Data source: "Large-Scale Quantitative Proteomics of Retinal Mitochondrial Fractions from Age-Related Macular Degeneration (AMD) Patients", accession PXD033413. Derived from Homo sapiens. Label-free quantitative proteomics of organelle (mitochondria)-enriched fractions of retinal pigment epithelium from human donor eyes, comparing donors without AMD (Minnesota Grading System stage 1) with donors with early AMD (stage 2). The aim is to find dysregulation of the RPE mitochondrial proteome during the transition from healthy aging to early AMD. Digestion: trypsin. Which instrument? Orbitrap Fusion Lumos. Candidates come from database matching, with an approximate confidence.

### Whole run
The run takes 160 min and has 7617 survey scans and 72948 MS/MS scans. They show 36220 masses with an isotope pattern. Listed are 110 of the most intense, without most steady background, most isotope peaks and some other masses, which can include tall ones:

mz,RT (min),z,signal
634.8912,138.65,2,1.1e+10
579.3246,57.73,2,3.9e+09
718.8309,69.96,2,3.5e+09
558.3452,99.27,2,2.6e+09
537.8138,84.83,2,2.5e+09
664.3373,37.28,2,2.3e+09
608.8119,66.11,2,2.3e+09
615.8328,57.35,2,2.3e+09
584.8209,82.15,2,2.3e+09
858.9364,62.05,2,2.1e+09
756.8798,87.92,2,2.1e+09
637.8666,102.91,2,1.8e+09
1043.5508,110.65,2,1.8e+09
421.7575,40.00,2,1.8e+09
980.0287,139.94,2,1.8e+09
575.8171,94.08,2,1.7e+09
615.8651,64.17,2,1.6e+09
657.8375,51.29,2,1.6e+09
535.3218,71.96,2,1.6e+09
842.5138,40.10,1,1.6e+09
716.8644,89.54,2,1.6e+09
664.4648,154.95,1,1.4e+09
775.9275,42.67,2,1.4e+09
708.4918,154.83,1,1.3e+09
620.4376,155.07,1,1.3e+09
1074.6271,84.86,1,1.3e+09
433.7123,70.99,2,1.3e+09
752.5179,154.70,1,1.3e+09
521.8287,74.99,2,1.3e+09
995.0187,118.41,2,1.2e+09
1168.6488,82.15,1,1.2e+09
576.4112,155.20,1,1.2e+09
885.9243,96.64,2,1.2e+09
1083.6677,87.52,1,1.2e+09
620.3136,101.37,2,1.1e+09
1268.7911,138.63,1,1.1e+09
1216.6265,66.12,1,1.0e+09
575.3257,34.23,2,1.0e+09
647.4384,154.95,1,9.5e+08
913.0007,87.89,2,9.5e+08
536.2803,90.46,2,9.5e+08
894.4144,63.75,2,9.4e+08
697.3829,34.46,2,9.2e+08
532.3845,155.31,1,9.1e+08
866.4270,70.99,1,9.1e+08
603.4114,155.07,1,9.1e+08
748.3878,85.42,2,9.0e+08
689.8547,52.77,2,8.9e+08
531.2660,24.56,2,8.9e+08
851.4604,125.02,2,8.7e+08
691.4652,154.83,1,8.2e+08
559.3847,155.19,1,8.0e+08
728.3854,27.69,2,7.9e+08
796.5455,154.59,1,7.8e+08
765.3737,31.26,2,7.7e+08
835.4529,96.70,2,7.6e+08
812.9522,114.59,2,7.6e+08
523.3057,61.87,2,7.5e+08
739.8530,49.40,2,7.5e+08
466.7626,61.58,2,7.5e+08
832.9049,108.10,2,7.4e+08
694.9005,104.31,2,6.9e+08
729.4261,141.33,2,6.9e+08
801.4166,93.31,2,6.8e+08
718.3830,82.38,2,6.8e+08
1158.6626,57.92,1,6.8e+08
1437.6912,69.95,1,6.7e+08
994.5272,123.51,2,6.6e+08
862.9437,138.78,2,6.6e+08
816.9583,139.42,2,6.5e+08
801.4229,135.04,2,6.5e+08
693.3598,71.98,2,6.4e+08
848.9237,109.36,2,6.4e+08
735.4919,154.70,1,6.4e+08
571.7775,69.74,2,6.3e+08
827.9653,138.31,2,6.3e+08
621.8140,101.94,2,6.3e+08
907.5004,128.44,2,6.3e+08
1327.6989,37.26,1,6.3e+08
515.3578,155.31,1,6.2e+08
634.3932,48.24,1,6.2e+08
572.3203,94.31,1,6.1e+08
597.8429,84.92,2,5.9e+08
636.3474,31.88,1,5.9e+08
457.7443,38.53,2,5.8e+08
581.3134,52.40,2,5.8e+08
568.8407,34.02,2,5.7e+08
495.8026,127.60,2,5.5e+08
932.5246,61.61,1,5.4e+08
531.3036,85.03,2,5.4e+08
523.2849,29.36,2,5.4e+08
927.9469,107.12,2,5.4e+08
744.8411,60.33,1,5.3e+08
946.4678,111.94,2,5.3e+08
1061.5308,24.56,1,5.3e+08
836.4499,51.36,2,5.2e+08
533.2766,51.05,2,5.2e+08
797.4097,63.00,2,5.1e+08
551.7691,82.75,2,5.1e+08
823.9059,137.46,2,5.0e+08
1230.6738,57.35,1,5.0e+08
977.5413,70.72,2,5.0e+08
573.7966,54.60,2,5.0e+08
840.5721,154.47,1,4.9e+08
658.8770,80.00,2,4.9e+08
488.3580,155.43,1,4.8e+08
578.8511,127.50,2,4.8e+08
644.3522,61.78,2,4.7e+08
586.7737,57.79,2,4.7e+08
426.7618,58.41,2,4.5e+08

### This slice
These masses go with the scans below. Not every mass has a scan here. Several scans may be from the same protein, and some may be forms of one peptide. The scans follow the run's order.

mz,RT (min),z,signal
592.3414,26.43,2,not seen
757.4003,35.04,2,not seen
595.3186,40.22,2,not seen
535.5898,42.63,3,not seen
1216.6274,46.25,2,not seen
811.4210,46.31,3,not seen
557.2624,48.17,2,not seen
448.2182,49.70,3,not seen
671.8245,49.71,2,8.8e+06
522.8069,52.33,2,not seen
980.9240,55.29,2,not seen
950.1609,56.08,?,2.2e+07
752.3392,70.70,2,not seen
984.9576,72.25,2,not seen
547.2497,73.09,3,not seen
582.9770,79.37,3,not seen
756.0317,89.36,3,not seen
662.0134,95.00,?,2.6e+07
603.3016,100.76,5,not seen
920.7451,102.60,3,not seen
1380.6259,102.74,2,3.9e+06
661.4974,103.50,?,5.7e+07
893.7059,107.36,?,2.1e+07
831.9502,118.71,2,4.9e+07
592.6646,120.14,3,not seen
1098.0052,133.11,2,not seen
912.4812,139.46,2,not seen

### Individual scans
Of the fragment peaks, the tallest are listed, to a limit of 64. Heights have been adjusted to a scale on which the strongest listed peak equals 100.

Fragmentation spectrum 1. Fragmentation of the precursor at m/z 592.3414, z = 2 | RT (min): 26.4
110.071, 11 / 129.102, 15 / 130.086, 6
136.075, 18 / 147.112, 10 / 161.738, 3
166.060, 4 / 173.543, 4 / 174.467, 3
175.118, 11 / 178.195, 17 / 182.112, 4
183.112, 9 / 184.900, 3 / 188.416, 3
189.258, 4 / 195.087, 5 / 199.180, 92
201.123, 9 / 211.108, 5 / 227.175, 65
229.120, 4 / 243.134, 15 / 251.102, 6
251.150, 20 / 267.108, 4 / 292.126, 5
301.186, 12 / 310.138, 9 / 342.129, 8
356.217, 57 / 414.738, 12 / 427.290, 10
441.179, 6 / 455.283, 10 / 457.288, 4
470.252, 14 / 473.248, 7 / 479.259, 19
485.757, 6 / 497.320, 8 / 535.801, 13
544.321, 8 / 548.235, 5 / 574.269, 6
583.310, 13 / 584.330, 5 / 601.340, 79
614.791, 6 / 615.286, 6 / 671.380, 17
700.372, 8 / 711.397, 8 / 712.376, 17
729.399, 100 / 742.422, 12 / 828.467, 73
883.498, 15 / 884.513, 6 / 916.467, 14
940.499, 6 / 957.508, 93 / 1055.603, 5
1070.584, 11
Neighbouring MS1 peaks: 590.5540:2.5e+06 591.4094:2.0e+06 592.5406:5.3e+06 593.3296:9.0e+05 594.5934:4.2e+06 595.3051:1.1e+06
First choice: LLEVQGSRPGK
Probability correct: 99%
What each peak is:
129.102	y1-H2O
130.086	y1-NH3
147.112	y1
199.180	a2
201.123	internal EV-CO
211.108	internal EV-H2O
227.175	b2
229.120	internal EV
243.134	internal LE
301.186	y3
356.217	b3
414.738	y8^2
427.290	a4
455.283	b4
457.288	y4
470.252	y9-H2O^2
479.259	y9^2
535.801	y10^2
544.321	y5
601.340	y6
712.376	y7-NH3
729.399	y7
828.467	y8
883.498	b8
957.508	y9
1070.584	y10

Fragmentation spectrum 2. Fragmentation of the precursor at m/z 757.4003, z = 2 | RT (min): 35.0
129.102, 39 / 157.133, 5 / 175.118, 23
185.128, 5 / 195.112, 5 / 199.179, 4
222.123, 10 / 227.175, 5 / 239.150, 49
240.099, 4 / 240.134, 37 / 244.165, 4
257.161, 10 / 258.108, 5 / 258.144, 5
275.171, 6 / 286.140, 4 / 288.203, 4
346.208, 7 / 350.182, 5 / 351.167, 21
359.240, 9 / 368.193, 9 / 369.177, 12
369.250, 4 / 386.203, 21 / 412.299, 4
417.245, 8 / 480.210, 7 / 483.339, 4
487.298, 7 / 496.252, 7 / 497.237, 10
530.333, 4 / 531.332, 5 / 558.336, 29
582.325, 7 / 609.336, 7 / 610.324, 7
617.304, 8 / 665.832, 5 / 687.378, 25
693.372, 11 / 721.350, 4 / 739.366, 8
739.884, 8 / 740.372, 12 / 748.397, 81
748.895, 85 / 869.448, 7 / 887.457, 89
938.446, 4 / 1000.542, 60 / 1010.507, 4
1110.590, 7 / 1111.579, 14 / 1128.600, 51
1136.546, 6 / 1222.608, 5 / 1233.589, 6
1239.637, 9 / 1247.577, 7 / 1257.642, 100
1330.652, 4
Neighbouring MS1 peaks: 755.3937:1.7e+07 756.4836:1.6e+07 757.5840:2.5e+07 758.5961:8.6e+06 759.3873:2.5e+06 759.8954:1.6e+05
First choice: QKEQLEAEAQALR
Probability correct: 99%
What each peak is:
157.133	internal AL-CO
175.118	y1
185.128	internal AL
239.150	b2-H2O
240.099	internal EQ-H2O
240.134	b2-NH3
257.161	b2
258.108	internal EQ
258.144	internal KE
288.203	y2
359.240	y3
368.193	b3-H2O
369.177	b3-NH3
386.203	b3
487.298	y4
496.252	b4-H2O
497.237	b4-NH3
558.336	y5
609.336	b5-H2O
610.324	b5-NH3
687.378	y6
693.372	y12^2
739.366	b6-NH3
748.397	precursor-H2O^2
748.895	precursor-NH3^2
869.448	y8-H2O
887.457	y8
1000.542	y9
1110.590	y10-H2O
1111.579	y10-NH3
1128.600	y10
1239.637	y11-H2O
1257.642	y11

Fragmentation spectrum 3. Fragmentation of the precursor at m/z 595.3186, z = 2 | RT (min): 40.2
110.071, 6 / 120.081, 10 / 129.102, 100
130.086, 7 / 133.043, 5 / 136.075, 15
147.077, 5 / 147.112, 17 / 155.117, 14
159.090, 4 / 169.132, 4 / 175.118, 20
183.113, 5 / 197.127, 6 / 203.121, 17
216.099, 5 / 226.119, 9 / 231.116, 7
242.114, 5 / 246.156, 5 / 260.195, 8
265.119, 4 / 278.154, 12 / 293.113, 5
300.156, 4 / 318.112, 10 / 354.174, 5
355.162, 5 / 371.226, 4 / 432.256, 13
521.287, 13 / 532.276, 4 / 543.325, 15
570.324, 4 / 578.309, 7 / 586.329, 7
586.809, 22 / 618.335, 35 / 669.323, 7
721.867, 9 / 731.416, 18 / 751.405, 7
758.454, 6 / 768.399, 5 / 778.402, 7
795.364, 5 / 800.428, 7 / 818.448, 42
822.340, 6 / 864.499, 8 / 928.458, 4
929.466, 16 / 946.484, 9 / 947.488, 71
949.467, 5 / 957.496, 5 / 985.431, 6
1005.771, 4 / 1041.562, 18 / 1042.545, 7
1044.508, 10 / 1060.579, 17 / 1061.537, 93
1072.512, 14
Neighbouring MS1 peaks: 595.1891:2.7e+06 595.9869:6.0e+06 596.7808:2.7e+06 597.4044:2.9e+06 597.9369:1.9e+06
First choice: KNESLWSVAR
Probability correct: 99%
What each peak is:
159.090	immonium W
175.118	y1
226.119	b2-NH3
246.156	y2
354.174	b3-H2O
355.162	b3-NH3
432.256	y4
586.809	precursor-NH3^2
618.335	y5
731.416	y6
800.428	y7-H2O
818.448	y7
947.488	y8
1044.508	y9-NH3
1061.537	y9

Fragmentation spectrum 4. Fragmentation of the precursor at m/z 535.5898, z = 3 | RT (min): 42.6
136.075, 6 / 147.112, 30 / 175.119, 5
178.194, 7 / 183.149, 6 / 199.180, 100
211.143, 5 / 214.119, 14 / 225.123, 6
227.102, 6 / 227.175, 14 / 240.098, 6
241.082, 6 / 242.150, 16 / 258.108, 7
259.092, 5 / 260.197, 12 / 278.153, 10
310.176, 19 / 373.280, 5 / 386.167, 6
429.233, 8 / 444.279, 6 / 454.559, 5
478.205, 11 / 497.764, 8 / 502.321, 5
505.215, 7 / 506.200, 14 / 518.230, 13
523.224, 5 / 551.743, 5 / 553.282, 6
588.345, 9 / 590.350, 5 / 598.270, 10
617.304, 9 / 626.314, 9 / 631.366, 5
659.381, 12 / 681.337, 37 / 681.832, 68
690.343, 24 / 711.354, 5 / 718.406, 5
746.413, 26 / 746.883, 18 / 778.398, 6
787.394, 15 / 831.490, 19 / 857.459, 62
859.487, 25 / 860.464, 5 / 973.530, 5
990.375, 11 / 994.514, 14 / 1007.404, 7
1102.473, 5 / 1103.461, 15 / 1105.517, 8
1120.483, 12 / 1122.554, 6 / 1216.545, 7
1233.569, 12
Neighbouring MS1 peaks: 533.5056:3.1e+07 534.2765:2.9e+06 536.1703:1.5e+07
First choice: ELELEAC[Carbamidomethyl]SQELQR
Probability correct: 55%
Alternative assignments: EDEEKEDVEELLK (20%)
What each peak is for the first candidate:
175.119	y1
225.123	b2-H2O
551.743	y9-H2O^2
617.304	y10^2
681.832	y11^2
1102.473	y9-H2O
1103.461	y9-NH3
1120.483	y9
1216.545	y10-NH3
1233.569	y10

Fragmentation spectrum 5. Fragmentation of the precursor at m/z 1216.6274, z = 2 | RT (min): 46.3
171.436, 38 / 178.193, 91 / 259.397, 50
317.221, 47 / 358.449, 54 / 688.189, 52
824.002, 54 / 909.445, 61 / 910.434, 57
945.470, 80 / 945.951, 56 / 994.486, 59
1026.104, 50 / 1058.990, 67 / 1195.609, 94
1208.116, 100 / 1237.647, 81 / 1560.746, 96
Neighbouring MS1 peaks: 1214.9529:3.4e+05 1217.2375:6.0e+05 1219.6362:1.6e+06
First choice: LAAQENRPVTDHLDEQAVQGLK
Probability correct: 60%
What each peak is:
317.221	y3
909.445	b16^2
994.486	b18^2
1195.609	b11
1208.116	precursor-NH3^2
1237.647	y11
1560.746	b14

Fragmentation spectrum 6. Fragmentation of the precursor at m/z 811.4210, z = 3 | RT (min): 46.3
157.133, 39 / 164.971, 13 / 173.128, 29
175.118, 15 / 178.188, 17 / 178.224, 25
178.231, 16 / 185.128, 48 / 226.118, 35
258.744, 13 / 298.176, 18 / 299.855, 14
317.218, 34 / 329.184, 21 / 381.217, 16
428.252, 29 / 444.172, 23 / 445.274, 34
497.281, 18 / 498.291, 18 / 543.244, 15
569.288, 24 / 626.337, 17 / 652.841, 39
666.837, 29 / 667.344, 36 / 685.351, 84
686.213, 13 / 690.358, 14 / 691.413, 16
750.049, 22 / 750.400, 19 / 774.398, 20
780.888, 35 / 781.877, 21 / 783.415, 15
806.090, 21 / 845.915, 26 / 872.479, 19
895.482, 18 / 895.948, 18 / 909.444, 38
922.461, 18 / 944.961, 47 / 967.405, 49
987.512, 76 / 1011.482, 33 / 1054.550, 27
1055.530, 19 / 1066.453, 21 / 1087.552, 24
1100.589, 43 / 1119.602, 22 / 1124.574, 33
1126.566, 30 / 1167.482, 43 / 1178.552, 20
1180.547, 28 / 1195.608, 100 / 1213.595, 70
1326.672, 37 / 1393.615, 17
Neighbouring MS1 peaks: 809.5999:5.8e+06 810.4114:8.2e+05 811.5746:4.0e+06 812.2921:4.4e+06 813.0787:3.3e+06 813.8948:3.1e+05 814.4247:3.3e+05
First choice: LAAQENRPVTDHLDEQAVQGLK
Probability correct: 90%
What each peak is:
157.133	a2
185.128	b2
298.176	internal PVT
317.218	y3
428.252	y4-NH3
444.172	internal DEQA
445.274	y4
666.837	b12^2
667.344	b12^2 13C
750.049	y20^3
780.888	b14^2
783.415	b7
872.479	y8
909.444	b16^2
944.961	b17^2
987.512	y9
1100.589	y10
1124.574	y20^2
1195.608	b11

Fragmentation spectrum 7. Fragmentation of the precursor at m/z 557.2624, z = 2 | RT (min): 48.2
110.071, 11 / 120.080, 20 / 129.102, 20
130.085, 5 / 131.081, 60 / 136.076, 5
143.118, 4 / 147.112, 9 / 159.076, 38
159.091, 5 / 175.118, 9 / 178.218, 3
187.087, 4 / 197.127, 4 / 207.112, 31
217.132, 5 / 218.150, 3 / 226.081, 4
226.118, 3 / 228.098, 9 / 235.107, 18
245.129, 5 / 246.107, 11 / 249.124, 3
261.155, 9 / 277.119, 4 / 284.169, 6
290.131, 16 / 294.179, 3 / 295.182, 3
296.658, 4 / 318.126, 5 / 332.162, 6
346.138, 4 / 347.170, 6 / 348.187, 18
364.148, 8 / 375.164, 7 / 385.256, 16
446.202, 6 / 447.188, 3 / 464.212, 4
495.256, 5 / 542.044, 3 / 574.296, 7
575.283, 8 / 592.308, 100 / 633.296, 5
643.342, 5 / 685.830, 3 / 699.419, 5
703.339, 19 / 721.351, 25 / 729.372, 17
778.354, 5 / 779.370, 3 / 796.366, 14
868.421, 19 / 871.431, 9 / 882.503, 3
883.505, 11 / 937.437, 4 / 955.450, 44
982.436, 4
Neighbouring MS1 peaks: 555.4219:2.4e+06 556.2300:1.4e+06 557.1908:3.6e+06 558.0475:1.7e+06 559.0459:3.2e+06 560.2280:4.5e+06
First choice: not identified

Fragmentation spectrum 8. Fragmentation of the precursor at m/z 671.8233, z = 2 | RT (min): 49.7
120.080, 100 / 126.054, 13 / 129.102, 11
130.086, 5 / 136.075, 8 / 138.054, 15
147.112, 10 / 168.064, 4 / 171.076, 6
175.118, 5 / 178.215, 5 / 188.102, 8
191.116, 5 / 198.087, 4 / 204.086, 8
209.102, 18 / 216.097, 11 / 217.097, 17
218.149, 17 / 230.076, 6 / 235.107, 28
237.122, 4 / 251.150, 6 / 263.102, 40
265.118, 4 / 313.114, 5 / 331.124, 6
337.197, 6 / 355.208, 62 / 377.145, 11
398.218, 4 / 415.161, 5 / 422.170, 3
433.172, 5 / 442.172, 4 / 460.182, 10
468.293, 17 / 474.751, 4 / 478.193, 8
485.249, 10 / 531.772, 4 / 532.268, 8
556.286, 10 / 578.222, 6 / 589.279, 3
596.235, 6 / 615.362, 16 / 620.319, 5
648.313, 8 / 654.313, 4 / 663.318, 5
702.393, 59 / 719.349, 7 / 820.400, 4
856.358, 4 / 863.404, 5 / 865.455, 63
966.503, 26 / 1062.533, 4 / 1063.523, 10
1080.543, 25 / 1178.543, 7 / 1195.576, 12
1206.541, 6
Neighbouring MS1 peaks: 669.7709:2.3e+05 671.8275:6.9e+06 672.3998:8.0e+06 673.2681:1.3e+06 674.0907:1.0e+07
First choice: FDNTYSFIHAK
Probability correct: 99%
What each peak is:
120.080	immonium F
129.102	y1-H2O
130.086	y1-NH3
136.075	immonium Y
147.112	y1
188.102	internal NT-CO
198.087	internal NT-H2O
209.102	internal HA
216.097	internal NT
218.149	y2
230.076	internal DN
235.107	a2
237.122	internal TY-CO
251.150	internal IH
263.102	b2
265.118	internal TY
313.114	internal DNT-H2O
331.124	internal DNT
337.197	y3-H2O
355.208	y3
377.145	b3
398.218	internal FIH
460.182	b4-H2O
468.293	y4
474.751	y8-H2O^2
478.193	b4
485.249	internal SFIH
531.772	y9-H2O^2
532.268	y9-NH3^2
589.279	y10-H2O^2
615.362	y5
702.393	y6
865.455	y7
966.503	y8
1062.533	y9-H2O
1063.523	y9-NH3
1080.543	y9
1195.576	y10

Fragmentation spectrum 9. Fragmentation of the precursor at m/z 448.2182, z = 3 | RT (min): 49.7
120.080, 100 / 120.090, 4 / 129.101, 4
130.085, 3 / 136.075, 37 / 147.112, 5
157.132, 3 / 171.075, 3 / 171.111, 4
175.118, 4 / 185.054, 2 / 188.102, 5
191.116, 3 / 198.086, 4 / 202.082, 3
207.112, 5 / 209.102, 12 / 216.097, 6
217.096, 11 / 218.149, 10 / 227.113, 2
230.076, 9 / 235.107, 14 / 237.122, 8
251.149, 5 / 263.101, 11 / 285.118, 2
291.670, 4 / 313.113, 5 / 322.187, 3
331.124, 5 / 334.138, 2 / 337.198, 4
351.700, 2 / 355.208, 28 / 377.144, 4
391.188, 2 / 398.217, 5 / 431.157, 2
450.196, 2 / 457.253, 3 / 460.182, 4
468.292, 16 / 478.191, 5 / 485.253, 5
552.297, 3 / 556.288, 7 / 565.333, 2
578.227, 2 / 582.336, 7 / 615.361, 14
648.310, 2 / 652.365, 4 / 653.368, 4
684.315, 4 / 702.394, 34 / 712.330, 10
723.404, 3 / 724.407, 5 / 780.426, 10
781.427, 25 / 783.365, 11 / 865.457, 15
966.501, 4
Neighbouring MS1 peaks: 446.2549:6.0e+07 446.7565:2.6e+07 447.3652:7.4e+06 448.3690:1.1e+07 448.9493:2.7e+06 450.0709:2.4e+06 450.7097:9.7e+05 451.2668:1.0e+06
The same neutral mass as scan 8, in a different charge state and at about the same time. Recurring here: scan 8's y1, y2, y3, y4, y5, y6, y7 and y8.
First choice: FDNTYSFIHAK
Probability correct: 99%
What each peak is:
120.080	immonium F
129.101	y1-H2O
130.085	y1-NH3
136.075	immonium Y
147.112	y1
188.102	internal NT-CO
198.086	internal NT-H2O
202.082	internal DN-CO
209.102	internal HA
216.097	internal NT
218.149	y2
230.076	internal DN
235.107	a2
251.149	internal IH
263.101	b2
313.113	internal DNT-H2O
322.187	internal IHA
331.124	internal DNT
337.198	y3-H2O
351.700	y6^2
355.208	y3
377.144	b3
398.217	internal FIH
450.196	a4
460.182	b4-H2O
468.292	y4
478.191	b4
485.253	internal SFIH
615.361	y5
702.394	y6
865.457	y7
966.501	y8

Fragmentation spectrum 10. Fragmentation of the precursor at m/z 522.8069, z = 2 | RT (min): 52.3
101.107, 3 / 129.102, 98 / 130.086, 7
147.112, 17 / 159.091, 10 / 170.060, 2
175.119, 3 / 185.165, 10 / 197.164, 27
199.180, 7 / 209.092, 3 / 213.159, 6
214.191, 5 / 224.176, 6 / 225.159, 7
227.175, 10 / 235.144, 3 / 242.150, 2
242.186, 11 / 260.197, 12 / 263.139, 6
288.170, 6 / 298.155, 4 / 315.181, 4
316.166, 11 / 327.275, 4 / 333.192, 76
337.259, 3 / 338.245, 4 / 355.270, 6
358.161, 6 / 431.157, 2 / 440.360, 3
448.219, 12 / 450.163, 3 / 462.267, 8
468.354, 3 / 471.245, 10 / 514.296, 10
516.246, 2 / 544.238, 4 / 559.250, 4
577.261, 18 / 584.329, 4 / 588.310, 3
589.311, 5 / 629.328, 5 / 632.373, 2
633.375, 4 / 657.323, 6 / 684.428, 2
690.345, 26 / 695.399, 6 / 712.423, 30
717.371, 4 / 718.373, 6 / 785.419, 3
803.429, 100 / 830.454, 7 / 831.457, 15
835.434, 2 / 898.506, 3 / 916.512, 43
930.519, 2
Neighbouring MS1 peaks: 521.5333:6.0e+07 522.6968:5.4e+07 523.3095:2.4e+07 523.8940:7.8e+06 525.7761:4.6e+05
First choice: KILIEDWK
Probability correct: 99%
What each peak is:
101.107	a1
129.102	y1-H2O
130.086	y1-NH3
147.112	y1
159.091	immonium W
199.180	internal IL-CO
214.191	a2
224.176	b2-H2O
225.159	b2-NH3
227.175	internal IL
242.186	b2
315.181	y2-H2O
316.166	y2-NH3
327.275	a3
333.192	y2
337.259	b3-H2O
338.245	b3-NH3
355.270	b3
358.161	internal IED
431.157	internal EDW
440.360	a4
448.219	y3
468.354	b4
471.245	internal LIED
514.296	precursor-NH3^2
544.238	internal IEDW
559.250	y4-H2O
577.261	y4
684.428	a6
690.345	y5
695.399	b6-NH3
712.423	b6
785.419	y6-H2O
803.429	y6
898.506	b7
916.512	y7

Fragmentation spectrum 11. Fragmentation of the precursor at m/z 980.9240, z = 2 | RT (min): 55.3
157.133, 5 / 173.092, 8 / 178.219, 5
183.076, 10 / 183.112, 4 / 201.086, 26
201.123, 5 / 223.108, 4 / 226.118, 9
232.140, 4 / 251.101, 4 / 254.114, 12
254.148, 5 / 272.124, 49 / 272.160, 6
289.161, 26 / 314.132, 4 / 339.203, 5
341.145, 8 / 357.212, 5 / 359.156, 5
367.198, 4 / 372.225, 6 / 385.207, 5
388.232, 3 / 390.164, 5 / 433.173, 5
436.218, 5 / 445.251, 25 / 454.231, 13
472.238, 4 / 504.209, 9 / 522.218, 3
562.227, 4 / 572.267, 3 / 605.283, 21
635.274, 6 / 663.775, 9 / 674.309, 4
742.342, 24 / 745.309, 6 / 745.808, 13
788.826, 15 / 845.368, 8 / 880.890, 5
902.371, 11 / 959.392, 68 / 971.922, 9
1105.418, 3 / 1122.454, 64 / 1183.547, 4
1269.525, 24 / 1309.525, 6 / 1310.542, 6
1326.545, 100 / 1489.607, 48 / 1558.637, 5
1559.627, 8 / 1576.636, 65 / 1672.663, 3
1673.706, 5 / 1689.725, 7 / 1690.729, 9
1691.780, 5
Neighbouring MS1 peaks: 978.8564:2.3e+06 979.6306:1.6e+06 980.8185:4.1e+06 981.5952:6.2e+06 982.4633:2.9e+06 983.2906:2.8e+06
First choice: EAALSYGFYGC[Carbamidomethyl]HC[Carbamidomethyl]GVGGR
Probability correct: 99%
What each peak is:
173.092	a2
183.076	b2-H2O
183.112	internal LS-H2O
201.086	b2
201.123	internal LS
223.108	internal SY-CO
232.140	y2
251.101	internal SY
254.114	b3-H2O
254.148	internal ALS-H2O
272.124	b3
272.160	internal ALS
289.161	y3
357.212	a4
367.198	b4-H2O
385.207	b4
388.232	y4
445.251	y5
454.231	b5-H2O
472.238	b5
605.283	y6
663.775	y12^2
674.309	b7-H2O
742.342	y7
745.309	y13^2
788.826	y14^2
845.368	y15^2
880.890	y16^2
902.371	y8
959.392	y9
971.922	precursor-H2O^2
1122.454	y10
1269.525	y11
1309.525	y12-NH3
1326.545	y12
1489.607	y13
1558.637	y14-H2O
1559.627	y14-NH3
1576.636	y14
1689.725	y15
1690.729	y15 13C

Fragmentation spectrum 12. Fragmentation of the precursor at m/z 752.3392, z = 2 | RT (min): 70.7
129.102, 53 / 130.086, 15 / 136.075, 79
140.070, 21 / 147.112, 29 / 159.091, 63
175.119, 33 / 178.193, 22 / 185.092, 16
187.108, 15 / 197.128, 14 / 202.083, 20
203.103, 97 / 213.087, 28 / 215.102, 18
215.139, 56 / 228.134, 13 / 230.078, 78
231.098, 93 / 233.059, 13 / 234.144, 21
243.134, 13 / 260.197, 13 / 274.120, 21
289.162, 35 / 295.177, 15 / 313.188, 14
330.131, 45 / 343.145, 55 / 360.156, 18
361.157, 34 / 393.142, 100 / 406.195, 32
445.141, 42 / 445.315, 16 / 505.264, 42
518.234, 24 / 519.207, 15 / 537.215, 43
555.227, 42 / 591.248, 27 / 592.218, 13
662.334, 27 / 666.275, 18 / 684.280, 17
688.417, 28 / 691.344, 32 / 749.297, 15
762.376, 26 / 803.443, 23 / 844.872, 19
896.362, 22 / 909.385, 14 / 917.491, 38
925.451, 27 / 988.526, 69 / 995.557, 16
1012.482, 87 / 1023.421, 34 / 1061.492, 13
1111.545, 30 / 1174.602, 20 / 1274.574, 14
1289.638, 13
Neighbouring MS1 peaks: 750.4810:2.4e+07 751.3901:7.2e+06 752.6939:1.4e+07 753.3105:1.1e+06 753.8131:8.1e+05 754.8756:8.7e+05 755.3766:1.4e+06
First choice: NDYVSYAWVGDSK
Probability correct: 99%
What each peak is:
129.102	y1-H2O
130.086	y1-NH3
136.075	immonium Y
147.112	y1
159.091	immonium W
202.083	a2
230.078	b2
234.144	y2
393.142	b3
406.195	y4
505.264	y5
691.344	y6
762.376	y7
925.451	y8
1012.482	y9
1111.545	y10

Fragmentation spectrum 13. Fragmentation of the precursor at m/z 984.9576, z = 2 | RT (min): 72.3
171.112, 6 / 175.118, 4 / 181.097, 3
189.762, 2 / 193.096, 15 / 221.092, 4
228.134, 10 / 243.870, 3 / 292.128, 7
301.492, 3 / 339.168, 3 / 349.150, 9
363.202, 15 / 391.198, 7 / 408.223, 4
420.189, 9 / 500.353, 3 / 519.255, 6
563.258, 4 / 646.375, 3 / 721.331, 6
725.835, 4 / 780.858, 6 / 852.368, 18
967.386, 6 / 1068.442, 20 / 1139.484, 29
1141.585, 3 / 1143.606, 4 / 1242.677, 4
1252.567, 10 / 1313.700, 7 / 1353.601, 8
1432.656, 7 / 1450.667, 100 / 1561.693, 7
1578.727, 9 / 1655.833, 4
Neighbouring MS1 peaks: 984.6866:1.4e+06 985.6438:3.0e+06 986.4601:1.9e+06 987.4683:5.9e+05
First choice: AVGYQPTLATDMGTMQER
Probability correct: 99%
What each peak is:
171.112	b2
175.118	y1
193.096	internal GY-CO
221.092	internal GY
228.134	b3
292.128	internal YQ
349.150	internal GYQ
363.202	a4
391.198	b4
519.255	b5
563.258	y4
721.331	y6
725.835	y13^2
780.858	y14-H2O^2
852.368	y7
967.386	y8
1068.442	y9
1139.484	y10
1252.567	y11
1353.601	y12
1432.656	y13-H2O
1450.667	y13
1561.693	y14-NH3
1578.727	y14

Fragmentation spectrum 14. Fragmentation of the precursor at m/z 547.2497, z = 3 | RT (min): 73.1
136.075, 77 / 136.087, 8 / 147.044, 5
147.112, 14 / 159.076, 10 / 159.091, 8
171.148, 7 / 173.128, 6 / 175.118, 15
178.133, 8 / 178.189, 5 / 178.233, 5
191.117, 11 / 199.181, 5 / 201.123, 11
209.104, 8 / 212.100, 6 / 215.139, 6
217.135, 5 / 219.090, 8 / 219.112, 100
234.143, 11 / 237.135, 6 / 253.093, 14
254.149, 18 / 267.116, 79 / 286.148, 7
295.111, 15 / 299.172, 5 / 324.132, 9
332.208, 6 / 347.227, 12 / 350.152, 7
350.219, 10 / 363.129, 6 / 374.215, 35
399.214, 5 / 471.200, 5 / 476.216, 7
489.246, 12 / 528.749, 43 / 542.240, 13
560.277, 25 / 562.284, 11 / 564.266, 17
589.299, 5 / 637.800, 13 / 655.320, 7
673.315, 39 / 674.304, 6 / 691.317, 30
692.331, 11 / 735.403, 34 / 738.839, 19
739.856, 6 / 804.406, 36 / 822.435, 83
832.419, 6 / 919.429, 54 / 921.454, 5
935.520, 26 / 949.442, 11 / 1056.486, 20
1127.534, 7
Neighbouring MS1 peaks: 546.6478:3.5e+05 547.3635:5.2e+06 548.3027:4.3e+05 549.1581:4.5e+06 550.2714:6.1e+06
First choice: YMAFAHDLMADAQR
Probability correct: 99%
What each peak is:
136.075	immonium Y
175.118	y1
191.117	internal AF-CO
209.104	internal AH
219.112	internal AF
253.093	internal HD
267.116	a2
286.148	y2-NH3
295.111	b2
324.132	internal AHD
350.152	internal MAF
374.215	y3
471.200	internal FAHD
489.246	y4
528.749	y9^2
560.277	y5
564.266	y10^2
637.800	y11^2
673.315	y12^2
691.317	y6
738.839	y13^2
804.406	y7
919.429	y8
1056.486	y9
1127.534	y10

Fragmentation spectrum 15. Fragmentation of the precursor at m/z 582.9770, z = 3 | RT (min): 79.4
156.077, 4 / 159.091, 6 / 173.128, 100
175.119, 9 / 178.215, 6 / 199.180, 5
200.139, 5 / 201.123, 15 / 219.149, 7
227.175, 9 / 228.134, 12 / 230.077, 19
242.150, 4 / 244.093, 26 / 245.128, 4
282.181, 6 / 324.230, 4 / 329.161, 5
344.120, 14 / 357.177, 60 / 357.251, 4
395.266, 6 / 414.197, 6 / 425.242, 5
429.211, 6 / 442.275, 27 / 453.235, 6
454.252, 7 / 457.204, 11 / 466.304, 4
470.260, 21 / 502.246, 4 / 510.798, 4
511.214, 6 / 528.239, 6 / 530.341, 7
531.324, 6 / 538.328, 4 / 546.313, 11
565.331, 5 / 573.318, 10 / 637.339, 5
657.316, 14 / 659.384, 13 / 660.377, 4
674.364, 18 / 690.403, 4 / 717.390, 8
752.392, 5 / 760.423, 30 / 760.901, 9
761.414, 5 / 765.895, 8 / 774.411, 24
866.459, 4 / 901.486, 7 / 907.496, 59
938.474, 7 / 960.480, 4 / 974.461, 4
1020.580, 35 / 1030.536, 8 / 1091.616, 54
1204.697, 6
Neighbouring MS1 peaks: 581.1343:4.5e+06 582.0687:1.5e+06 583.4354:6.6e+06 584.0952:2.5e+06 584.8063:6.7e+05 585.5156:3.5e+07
First choice: GAVFVDKENLTMPGLR
Probability correct: 90%
What each peak is:
175.119	y1
200.139	a3
228.134	b3
425.242	y4-NH3
442.275	y4
573.318	y5
637.339	y11^2
674.364	y6
717.390	b7
901.486	y8
960.480	b9
1030.536	y9

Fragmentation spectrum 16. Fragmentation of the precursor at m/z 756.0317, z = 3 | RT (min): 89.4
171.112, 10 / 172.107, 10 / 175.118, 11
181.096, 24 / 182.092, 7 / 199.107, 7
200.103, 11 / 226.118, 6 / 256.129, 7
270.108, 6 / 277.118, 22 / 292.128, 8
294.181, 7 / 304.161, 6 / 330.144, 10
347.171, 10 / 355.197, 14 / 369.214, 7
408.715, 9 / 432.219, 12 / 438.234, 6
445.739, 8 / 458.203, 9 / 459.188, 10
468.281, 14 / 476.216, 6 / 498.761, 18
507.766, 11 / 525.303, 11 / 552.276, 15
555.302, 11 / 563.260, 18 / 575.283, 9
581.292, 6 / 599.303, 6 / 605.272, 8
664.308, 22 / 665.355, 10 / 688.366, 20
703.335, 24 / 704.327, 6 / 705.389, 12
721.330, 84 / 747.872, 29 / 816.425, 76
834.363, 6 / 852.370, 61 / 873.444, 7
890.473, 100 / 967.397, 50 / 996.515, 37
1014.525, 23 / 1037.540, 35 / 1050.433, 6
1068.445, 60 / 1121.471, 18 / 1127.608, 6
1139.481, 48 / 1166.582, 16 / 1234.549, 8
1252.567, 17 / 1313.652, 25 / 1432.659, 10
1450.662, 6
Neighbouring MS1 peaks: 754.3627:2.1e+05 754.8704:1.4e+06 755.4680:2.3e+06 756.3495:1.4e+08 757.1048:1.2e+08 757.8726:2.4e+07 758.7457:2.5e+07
Compared with scan 13, the neutral mass is about 297.17 Da heavier. Shared peaks include scan 13's y4, y6, y7, y8, y9, y10, y11 and y13. Shifted by that mass: that scan's b2 to 468.281 (b5 here), b3 to 525.303 (b6 here), b4 to 688.366 (b7 here), b5 to 816.425 (b8 here).
First choice: IPSAVGYQPTLATDMGTMQER
Probability correct: 99%
What each peak is:
171.112	internal AV
175.118	y1
181.096	internal PT-H2O
199.107	internal PT
226.118	internal QP
256.129	internal PSA
292.128	internal YQ
304.161	y2
355.197	internal PSAV
369.214	b4
432.219	y3
468.281	b5
525.303	b6
563.260	y4
575.283	internal PSAVGY
599.303	internal PTLATD
664.308	y5
688.366	b7
721.330	y6
816.425	b8
834.363	y7-H2O
852.370	y7
967.397	y8
996.515	b10-H2O
1014.525	b10
1050.433	y9-H2O
1068.445	y9
1121.471	y10-H2O
1127.608	b11
1139.481	y10
1234.549	y11-H2O
1252.567	y11
1432.659	y13-H2O
1450.662	y13
Apparently also in the isolation window: QAFEFPQINYQK (2+, m/z 756.88): b2 200.103, b3 347.171, y3 438.234, b4 476.216, y4 552.276, y7 890.473, y8 1037.540, y9 1166.582, y10 1313.652

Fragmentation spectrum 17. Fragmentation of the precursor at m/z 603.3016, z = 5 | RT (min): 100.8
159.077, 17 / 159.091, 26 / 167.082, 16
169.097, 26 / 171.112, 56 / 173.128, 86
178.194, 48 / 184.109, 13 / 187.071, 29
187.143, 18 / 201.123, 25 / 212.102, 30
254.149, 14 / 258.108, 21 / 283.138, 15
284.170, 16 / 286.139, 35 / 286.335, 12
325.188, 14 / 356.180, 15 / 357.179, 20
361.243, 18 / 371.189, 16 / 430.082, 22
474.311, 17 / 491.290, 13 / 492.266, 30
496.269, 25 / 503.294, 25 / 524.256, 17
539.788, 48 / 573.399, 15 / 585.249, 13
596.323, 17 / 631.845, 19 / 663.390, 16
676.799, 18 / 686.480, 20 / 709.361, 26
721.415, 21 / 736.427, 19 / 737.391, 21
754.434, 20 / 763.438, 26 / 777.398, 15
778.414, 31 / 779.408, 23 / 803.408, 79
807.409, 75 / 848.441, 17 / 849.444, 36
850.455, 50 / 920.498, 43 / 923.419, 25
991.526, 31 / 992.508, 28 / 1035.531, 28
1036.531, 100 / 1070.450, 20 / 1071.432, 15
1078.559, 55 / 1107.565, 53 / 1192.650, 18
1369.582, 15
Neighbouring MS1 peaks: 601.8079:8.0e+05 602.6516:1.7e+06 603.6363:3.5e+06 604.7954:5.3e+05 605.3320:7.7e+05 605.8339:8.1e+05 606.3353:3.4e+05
First choice: VADALTNAVAHVDDM[Oxidation]PNALSALSDLHAHK
Probability correct: 90%
What each peak is:
171.112	b2
258.108	internal ADA
283.138	internal PNA
284.170	y2
286.139	b3
357.179	b4
371.189	internal ADAL
492.266	y4
496.269	y9^2
539.788	y10^2
596.323	y11^2
631.845	y12^2
737.391	y14^2
807.409	y7
920.498	y8
991.526	y9
1078.559	y10

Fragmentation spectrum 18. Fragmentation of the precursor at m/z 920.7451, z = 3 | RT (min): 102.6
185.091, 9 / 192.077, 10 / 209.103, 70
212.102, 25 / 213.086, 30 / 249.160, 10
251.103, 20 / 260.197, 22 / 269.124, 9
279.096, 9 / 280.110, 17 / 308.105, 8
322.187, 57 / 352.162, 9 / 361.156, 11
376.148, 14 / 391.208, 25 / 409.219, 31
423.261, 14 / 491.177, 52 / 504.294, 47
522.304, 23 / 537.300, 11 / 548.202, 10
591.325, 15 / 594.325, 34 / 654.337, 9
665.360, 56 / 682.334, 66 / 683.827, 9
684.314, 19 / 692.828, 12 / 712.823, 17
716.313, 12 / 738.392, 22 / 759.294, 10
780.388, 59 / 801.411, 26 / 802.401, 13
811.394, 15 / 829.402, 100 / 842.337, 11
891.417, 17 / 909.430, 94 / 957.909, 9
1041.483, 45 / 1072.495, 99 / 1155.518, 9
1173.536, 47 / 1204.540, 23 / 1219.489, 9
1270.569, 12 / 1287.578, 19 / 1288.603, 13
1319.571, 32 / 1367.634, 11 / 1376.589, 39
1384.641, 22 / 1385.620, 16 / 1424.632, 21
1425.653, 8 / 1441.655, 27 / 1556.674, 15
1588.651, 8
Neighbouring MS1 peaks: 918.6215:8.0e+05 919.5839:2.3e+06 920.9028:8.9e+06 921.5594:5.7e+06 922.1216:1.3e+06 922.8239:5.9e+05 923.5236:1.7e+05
First choice: AHLSIC[Carbamidomethyl]FPDYDGPNTYEDAGNYIK
Probability correct: 99%
What each peak is:
185.091	internal PD-CO
209.103	b2
212.102	internal PN
213.086	internal PD
251.103	internal DY-CO
260.197	y2
269.124	internal GPN
279.096	internal DY
280.110	internal C[Carbamidomethyl]F-CO
308.105	internal C[Carbamidomethyl]F
322.187	b3
361.156	internal SIC[Carbamidomethyl]
376.148	internal PDY
391.208	b4-H2O
409.219	b4
423.261	y3
491.177	internal PDYD
504.294	b5-H2O
522.304	b5
537.300	y4
548.202	internal PDYDG
594.325	y5
654.337	a6
665.360	y6
682.334	b6
684.314	y12-NH3^2
692.828	y12^2
712.823	y13-NH3^2
780.388	y7
801.411	a7
811.394	b7-H2O
829.402	b7
891.417	y8-H2O
909.430	y8
957.909	y17-NH3^2
1041.483	b9
1072.495	y9
1155.518	y10-H2O
1173.536	y10
1204.540	b10
1270.569	y11-NH3
1287.578	y11
1319.571	b11
1376.589	b12
1384.641	y12
1424.632	y13-NH3
1441.655	y13
1556.674	y14

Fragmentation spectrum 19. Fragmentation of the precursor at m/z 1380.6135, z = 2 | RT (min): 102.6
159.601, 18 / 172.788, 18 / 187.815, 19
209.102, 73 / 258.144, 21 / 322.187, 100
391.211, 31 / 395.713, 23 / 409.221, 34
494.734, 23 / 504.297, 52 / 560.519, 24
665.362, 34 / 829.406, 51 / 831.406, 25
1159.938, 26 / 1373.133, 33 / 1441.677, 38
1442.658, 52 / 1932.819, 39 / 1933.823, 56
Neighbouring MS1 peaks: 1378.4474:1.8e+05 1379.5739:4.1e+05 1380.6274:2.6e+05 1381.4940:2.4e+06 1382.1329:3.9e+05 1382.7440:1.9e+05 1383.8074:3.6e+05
Same neutral mass as scan 18, at another charge and at about the same time. Recurring here: scan 18's b2, b3, b4, b7, y6 and y13.
First choice: AHLSIC[Carbamidomethyl]FPDYDGPNTYEDAGNYIK
Probability correct: 90%
What each peak is:
209.102	b2
322.187	b3
391.211	b4-H2O
409.221	b4
504.297	b5-H2O
665.362	y6
829.406	b7
1441.677	y13

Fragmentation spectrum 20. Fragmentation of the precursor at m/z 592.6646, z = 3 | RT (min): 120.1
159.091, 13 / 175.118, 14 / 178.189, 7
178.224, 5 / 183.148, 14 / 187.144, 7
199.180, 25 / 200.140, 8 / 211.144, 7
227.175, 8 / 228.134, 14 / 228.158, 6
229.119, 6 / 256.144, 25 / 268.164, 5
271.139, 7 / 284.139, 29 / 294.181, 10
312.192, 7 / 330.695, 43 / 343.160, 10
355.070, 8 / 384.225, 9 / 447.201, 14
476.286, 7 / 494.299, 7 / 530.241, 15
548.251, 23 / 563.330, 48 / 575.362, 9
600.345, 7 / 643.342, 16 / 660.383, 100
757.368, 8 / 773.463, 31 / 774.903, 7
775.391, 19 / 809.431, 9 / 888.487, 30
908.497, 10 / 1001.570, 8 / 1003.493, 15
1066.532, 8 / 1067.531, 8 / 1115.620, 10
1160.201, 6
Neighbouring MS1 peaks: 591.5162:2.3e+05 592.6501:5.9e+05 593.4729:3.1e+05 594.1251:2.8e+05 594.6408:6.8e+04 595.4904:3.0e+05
First choice: MDKMRLLN[Deamidated]ILMQLR
Probability correct: 55%
Alternative assignments: MDKMRLLNILMQLR with an M+1 precursor (10%)
What each peak is for the first candidate:
175.118	y1
330.695	y5^2
660.383	y5
757.368	b6-H2O
773.463	y6
775.391	b6
888.487	b7
1001.570	y8
1003.493	b8

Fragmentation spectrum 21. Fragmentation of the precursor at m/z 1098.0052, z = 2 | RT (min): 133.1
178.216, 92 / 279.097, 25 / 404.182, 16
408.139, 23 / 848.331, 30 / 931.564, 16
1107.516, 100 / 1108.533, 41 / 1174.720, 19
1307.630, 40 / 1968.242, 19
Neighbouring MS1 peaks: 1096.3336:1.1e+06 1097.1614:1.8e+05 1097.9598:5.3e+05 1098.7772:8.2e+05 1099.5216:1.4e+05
First choice: YDEYGFLTVPDYEVEDLK
Probability correct: 60%
What each peak is:
279.097	b2
408.139	b3
1107.516	y9
1307.630	y11

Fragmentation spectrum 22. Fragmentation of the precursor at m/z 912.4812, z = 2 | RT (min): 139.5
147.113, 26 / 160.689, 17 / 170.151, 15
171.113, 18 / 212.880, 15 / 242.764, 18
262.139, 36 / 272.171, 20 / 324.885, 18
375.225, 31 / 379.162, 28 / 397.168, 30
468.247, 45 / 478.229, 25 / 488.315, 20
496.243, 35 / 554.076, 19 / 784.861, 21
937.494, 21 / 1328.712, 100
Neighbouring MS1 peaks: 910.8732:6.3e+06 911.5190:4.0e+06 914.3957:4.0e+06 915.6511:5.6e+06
First choice: PPDSVPSLQNMGLLLDK
Probability correct: 90%
What each peak is:
147.113	y1
171.113	internal GL
262.139	y2
375.225	y3
379.162	b4-H2O
397.168	b4
468.247	a5
478.229	b5-H2O
488.315	y4
496.243	b5
1328.712	y12

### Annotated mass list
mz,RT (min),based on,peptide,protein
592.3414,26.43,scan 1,LLEVQGSRPGK,PPP1CA
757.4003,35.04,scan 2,QKEQLEAEAQALR,PBXIP1
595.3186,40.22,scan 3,KNESLWSVAR,GPAM
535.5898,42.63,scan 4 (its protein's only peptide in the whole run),ELELEAC[Carbamidomethyl]SQELQR (uncertain),"LZTS2, if the peptide is right (rests on one peptide)"
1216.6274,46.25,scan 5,LAAQENRPVTDHLDEQAVQGLK (uncertain),"TBCD, if the peptide is right"
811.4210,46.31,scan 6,LAAQENRPVTDHLDEQAVQGLK,TBCD
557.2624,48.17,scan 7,no label,-
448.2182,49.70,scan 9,FDNTYSFIHAK,SEC14L2
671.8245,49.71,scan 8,FDNTYSFIHAK,SEC14L2
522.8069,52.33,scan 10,KILIEDWK,PRKCSH
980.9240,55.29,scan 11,EAALSYGFYGC[Carbamidomethyl]HC[Carbamidomethyl]GVGGR,PLA2G2A
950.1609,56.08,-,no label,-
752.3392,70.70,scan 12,NDYVSYAWVGDSK,INPP5K
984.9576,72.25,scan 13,AVGYQPTLATDMGTMQER,ATP5F1B
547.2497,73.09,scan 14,YMAFAHDLMADAQR,ARSA
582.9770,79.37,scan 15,GAVFVDKENLTMPGLR,TRAPPC12
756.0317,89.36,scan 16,IPSAVGYQPTLATDMGTMQER,ATP5F1B
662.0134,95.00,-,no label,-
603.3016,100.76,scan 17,VADALTNAVAHVDDM[Oxidation]PNALSALSDLHAHK,HBA1 (or a close relative)
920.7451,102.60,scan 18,AHLSIC[Carbamidomethyl]FPDYDGPNTYEDAGNYIK,GNAT1
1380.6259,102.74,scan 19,AHLSIC[Carbamidomethyl]FPDYDGPNTYEDAGNYIK,GNAT1
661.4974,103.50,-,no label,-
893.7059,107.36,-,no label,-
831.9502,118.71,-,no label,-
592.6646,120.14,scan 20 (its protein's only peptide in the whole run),MDKMRLLN[Deamidated]ILMQLR (uncertain),"SMARCA5 (or a close relative), if the peptide is right (rests on one peptide)"
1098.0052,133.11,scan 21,YDEYGFLTVPDYEVEDLK (uncertain),"TBC1D2, if the peptide is right"
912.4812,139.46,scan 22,PPDSVPSLQNMGLLLDK,PBXIP1

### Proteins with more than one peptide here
- Scans 2 and 22: 2 peptides of Pre-B-cell leukemia transcription factor-interacting protein 1 (PBXIP1, Q96AQ6). These scans cover residues 258-274 and 383-395 of its 731 residues.
- Scans 13 and 16: 2 peptides of ATP synthase F(1) complex subunit beta, mitochondrial (ATP5F1B, P06576). These scans cover residues 325-345 of its 529 residues.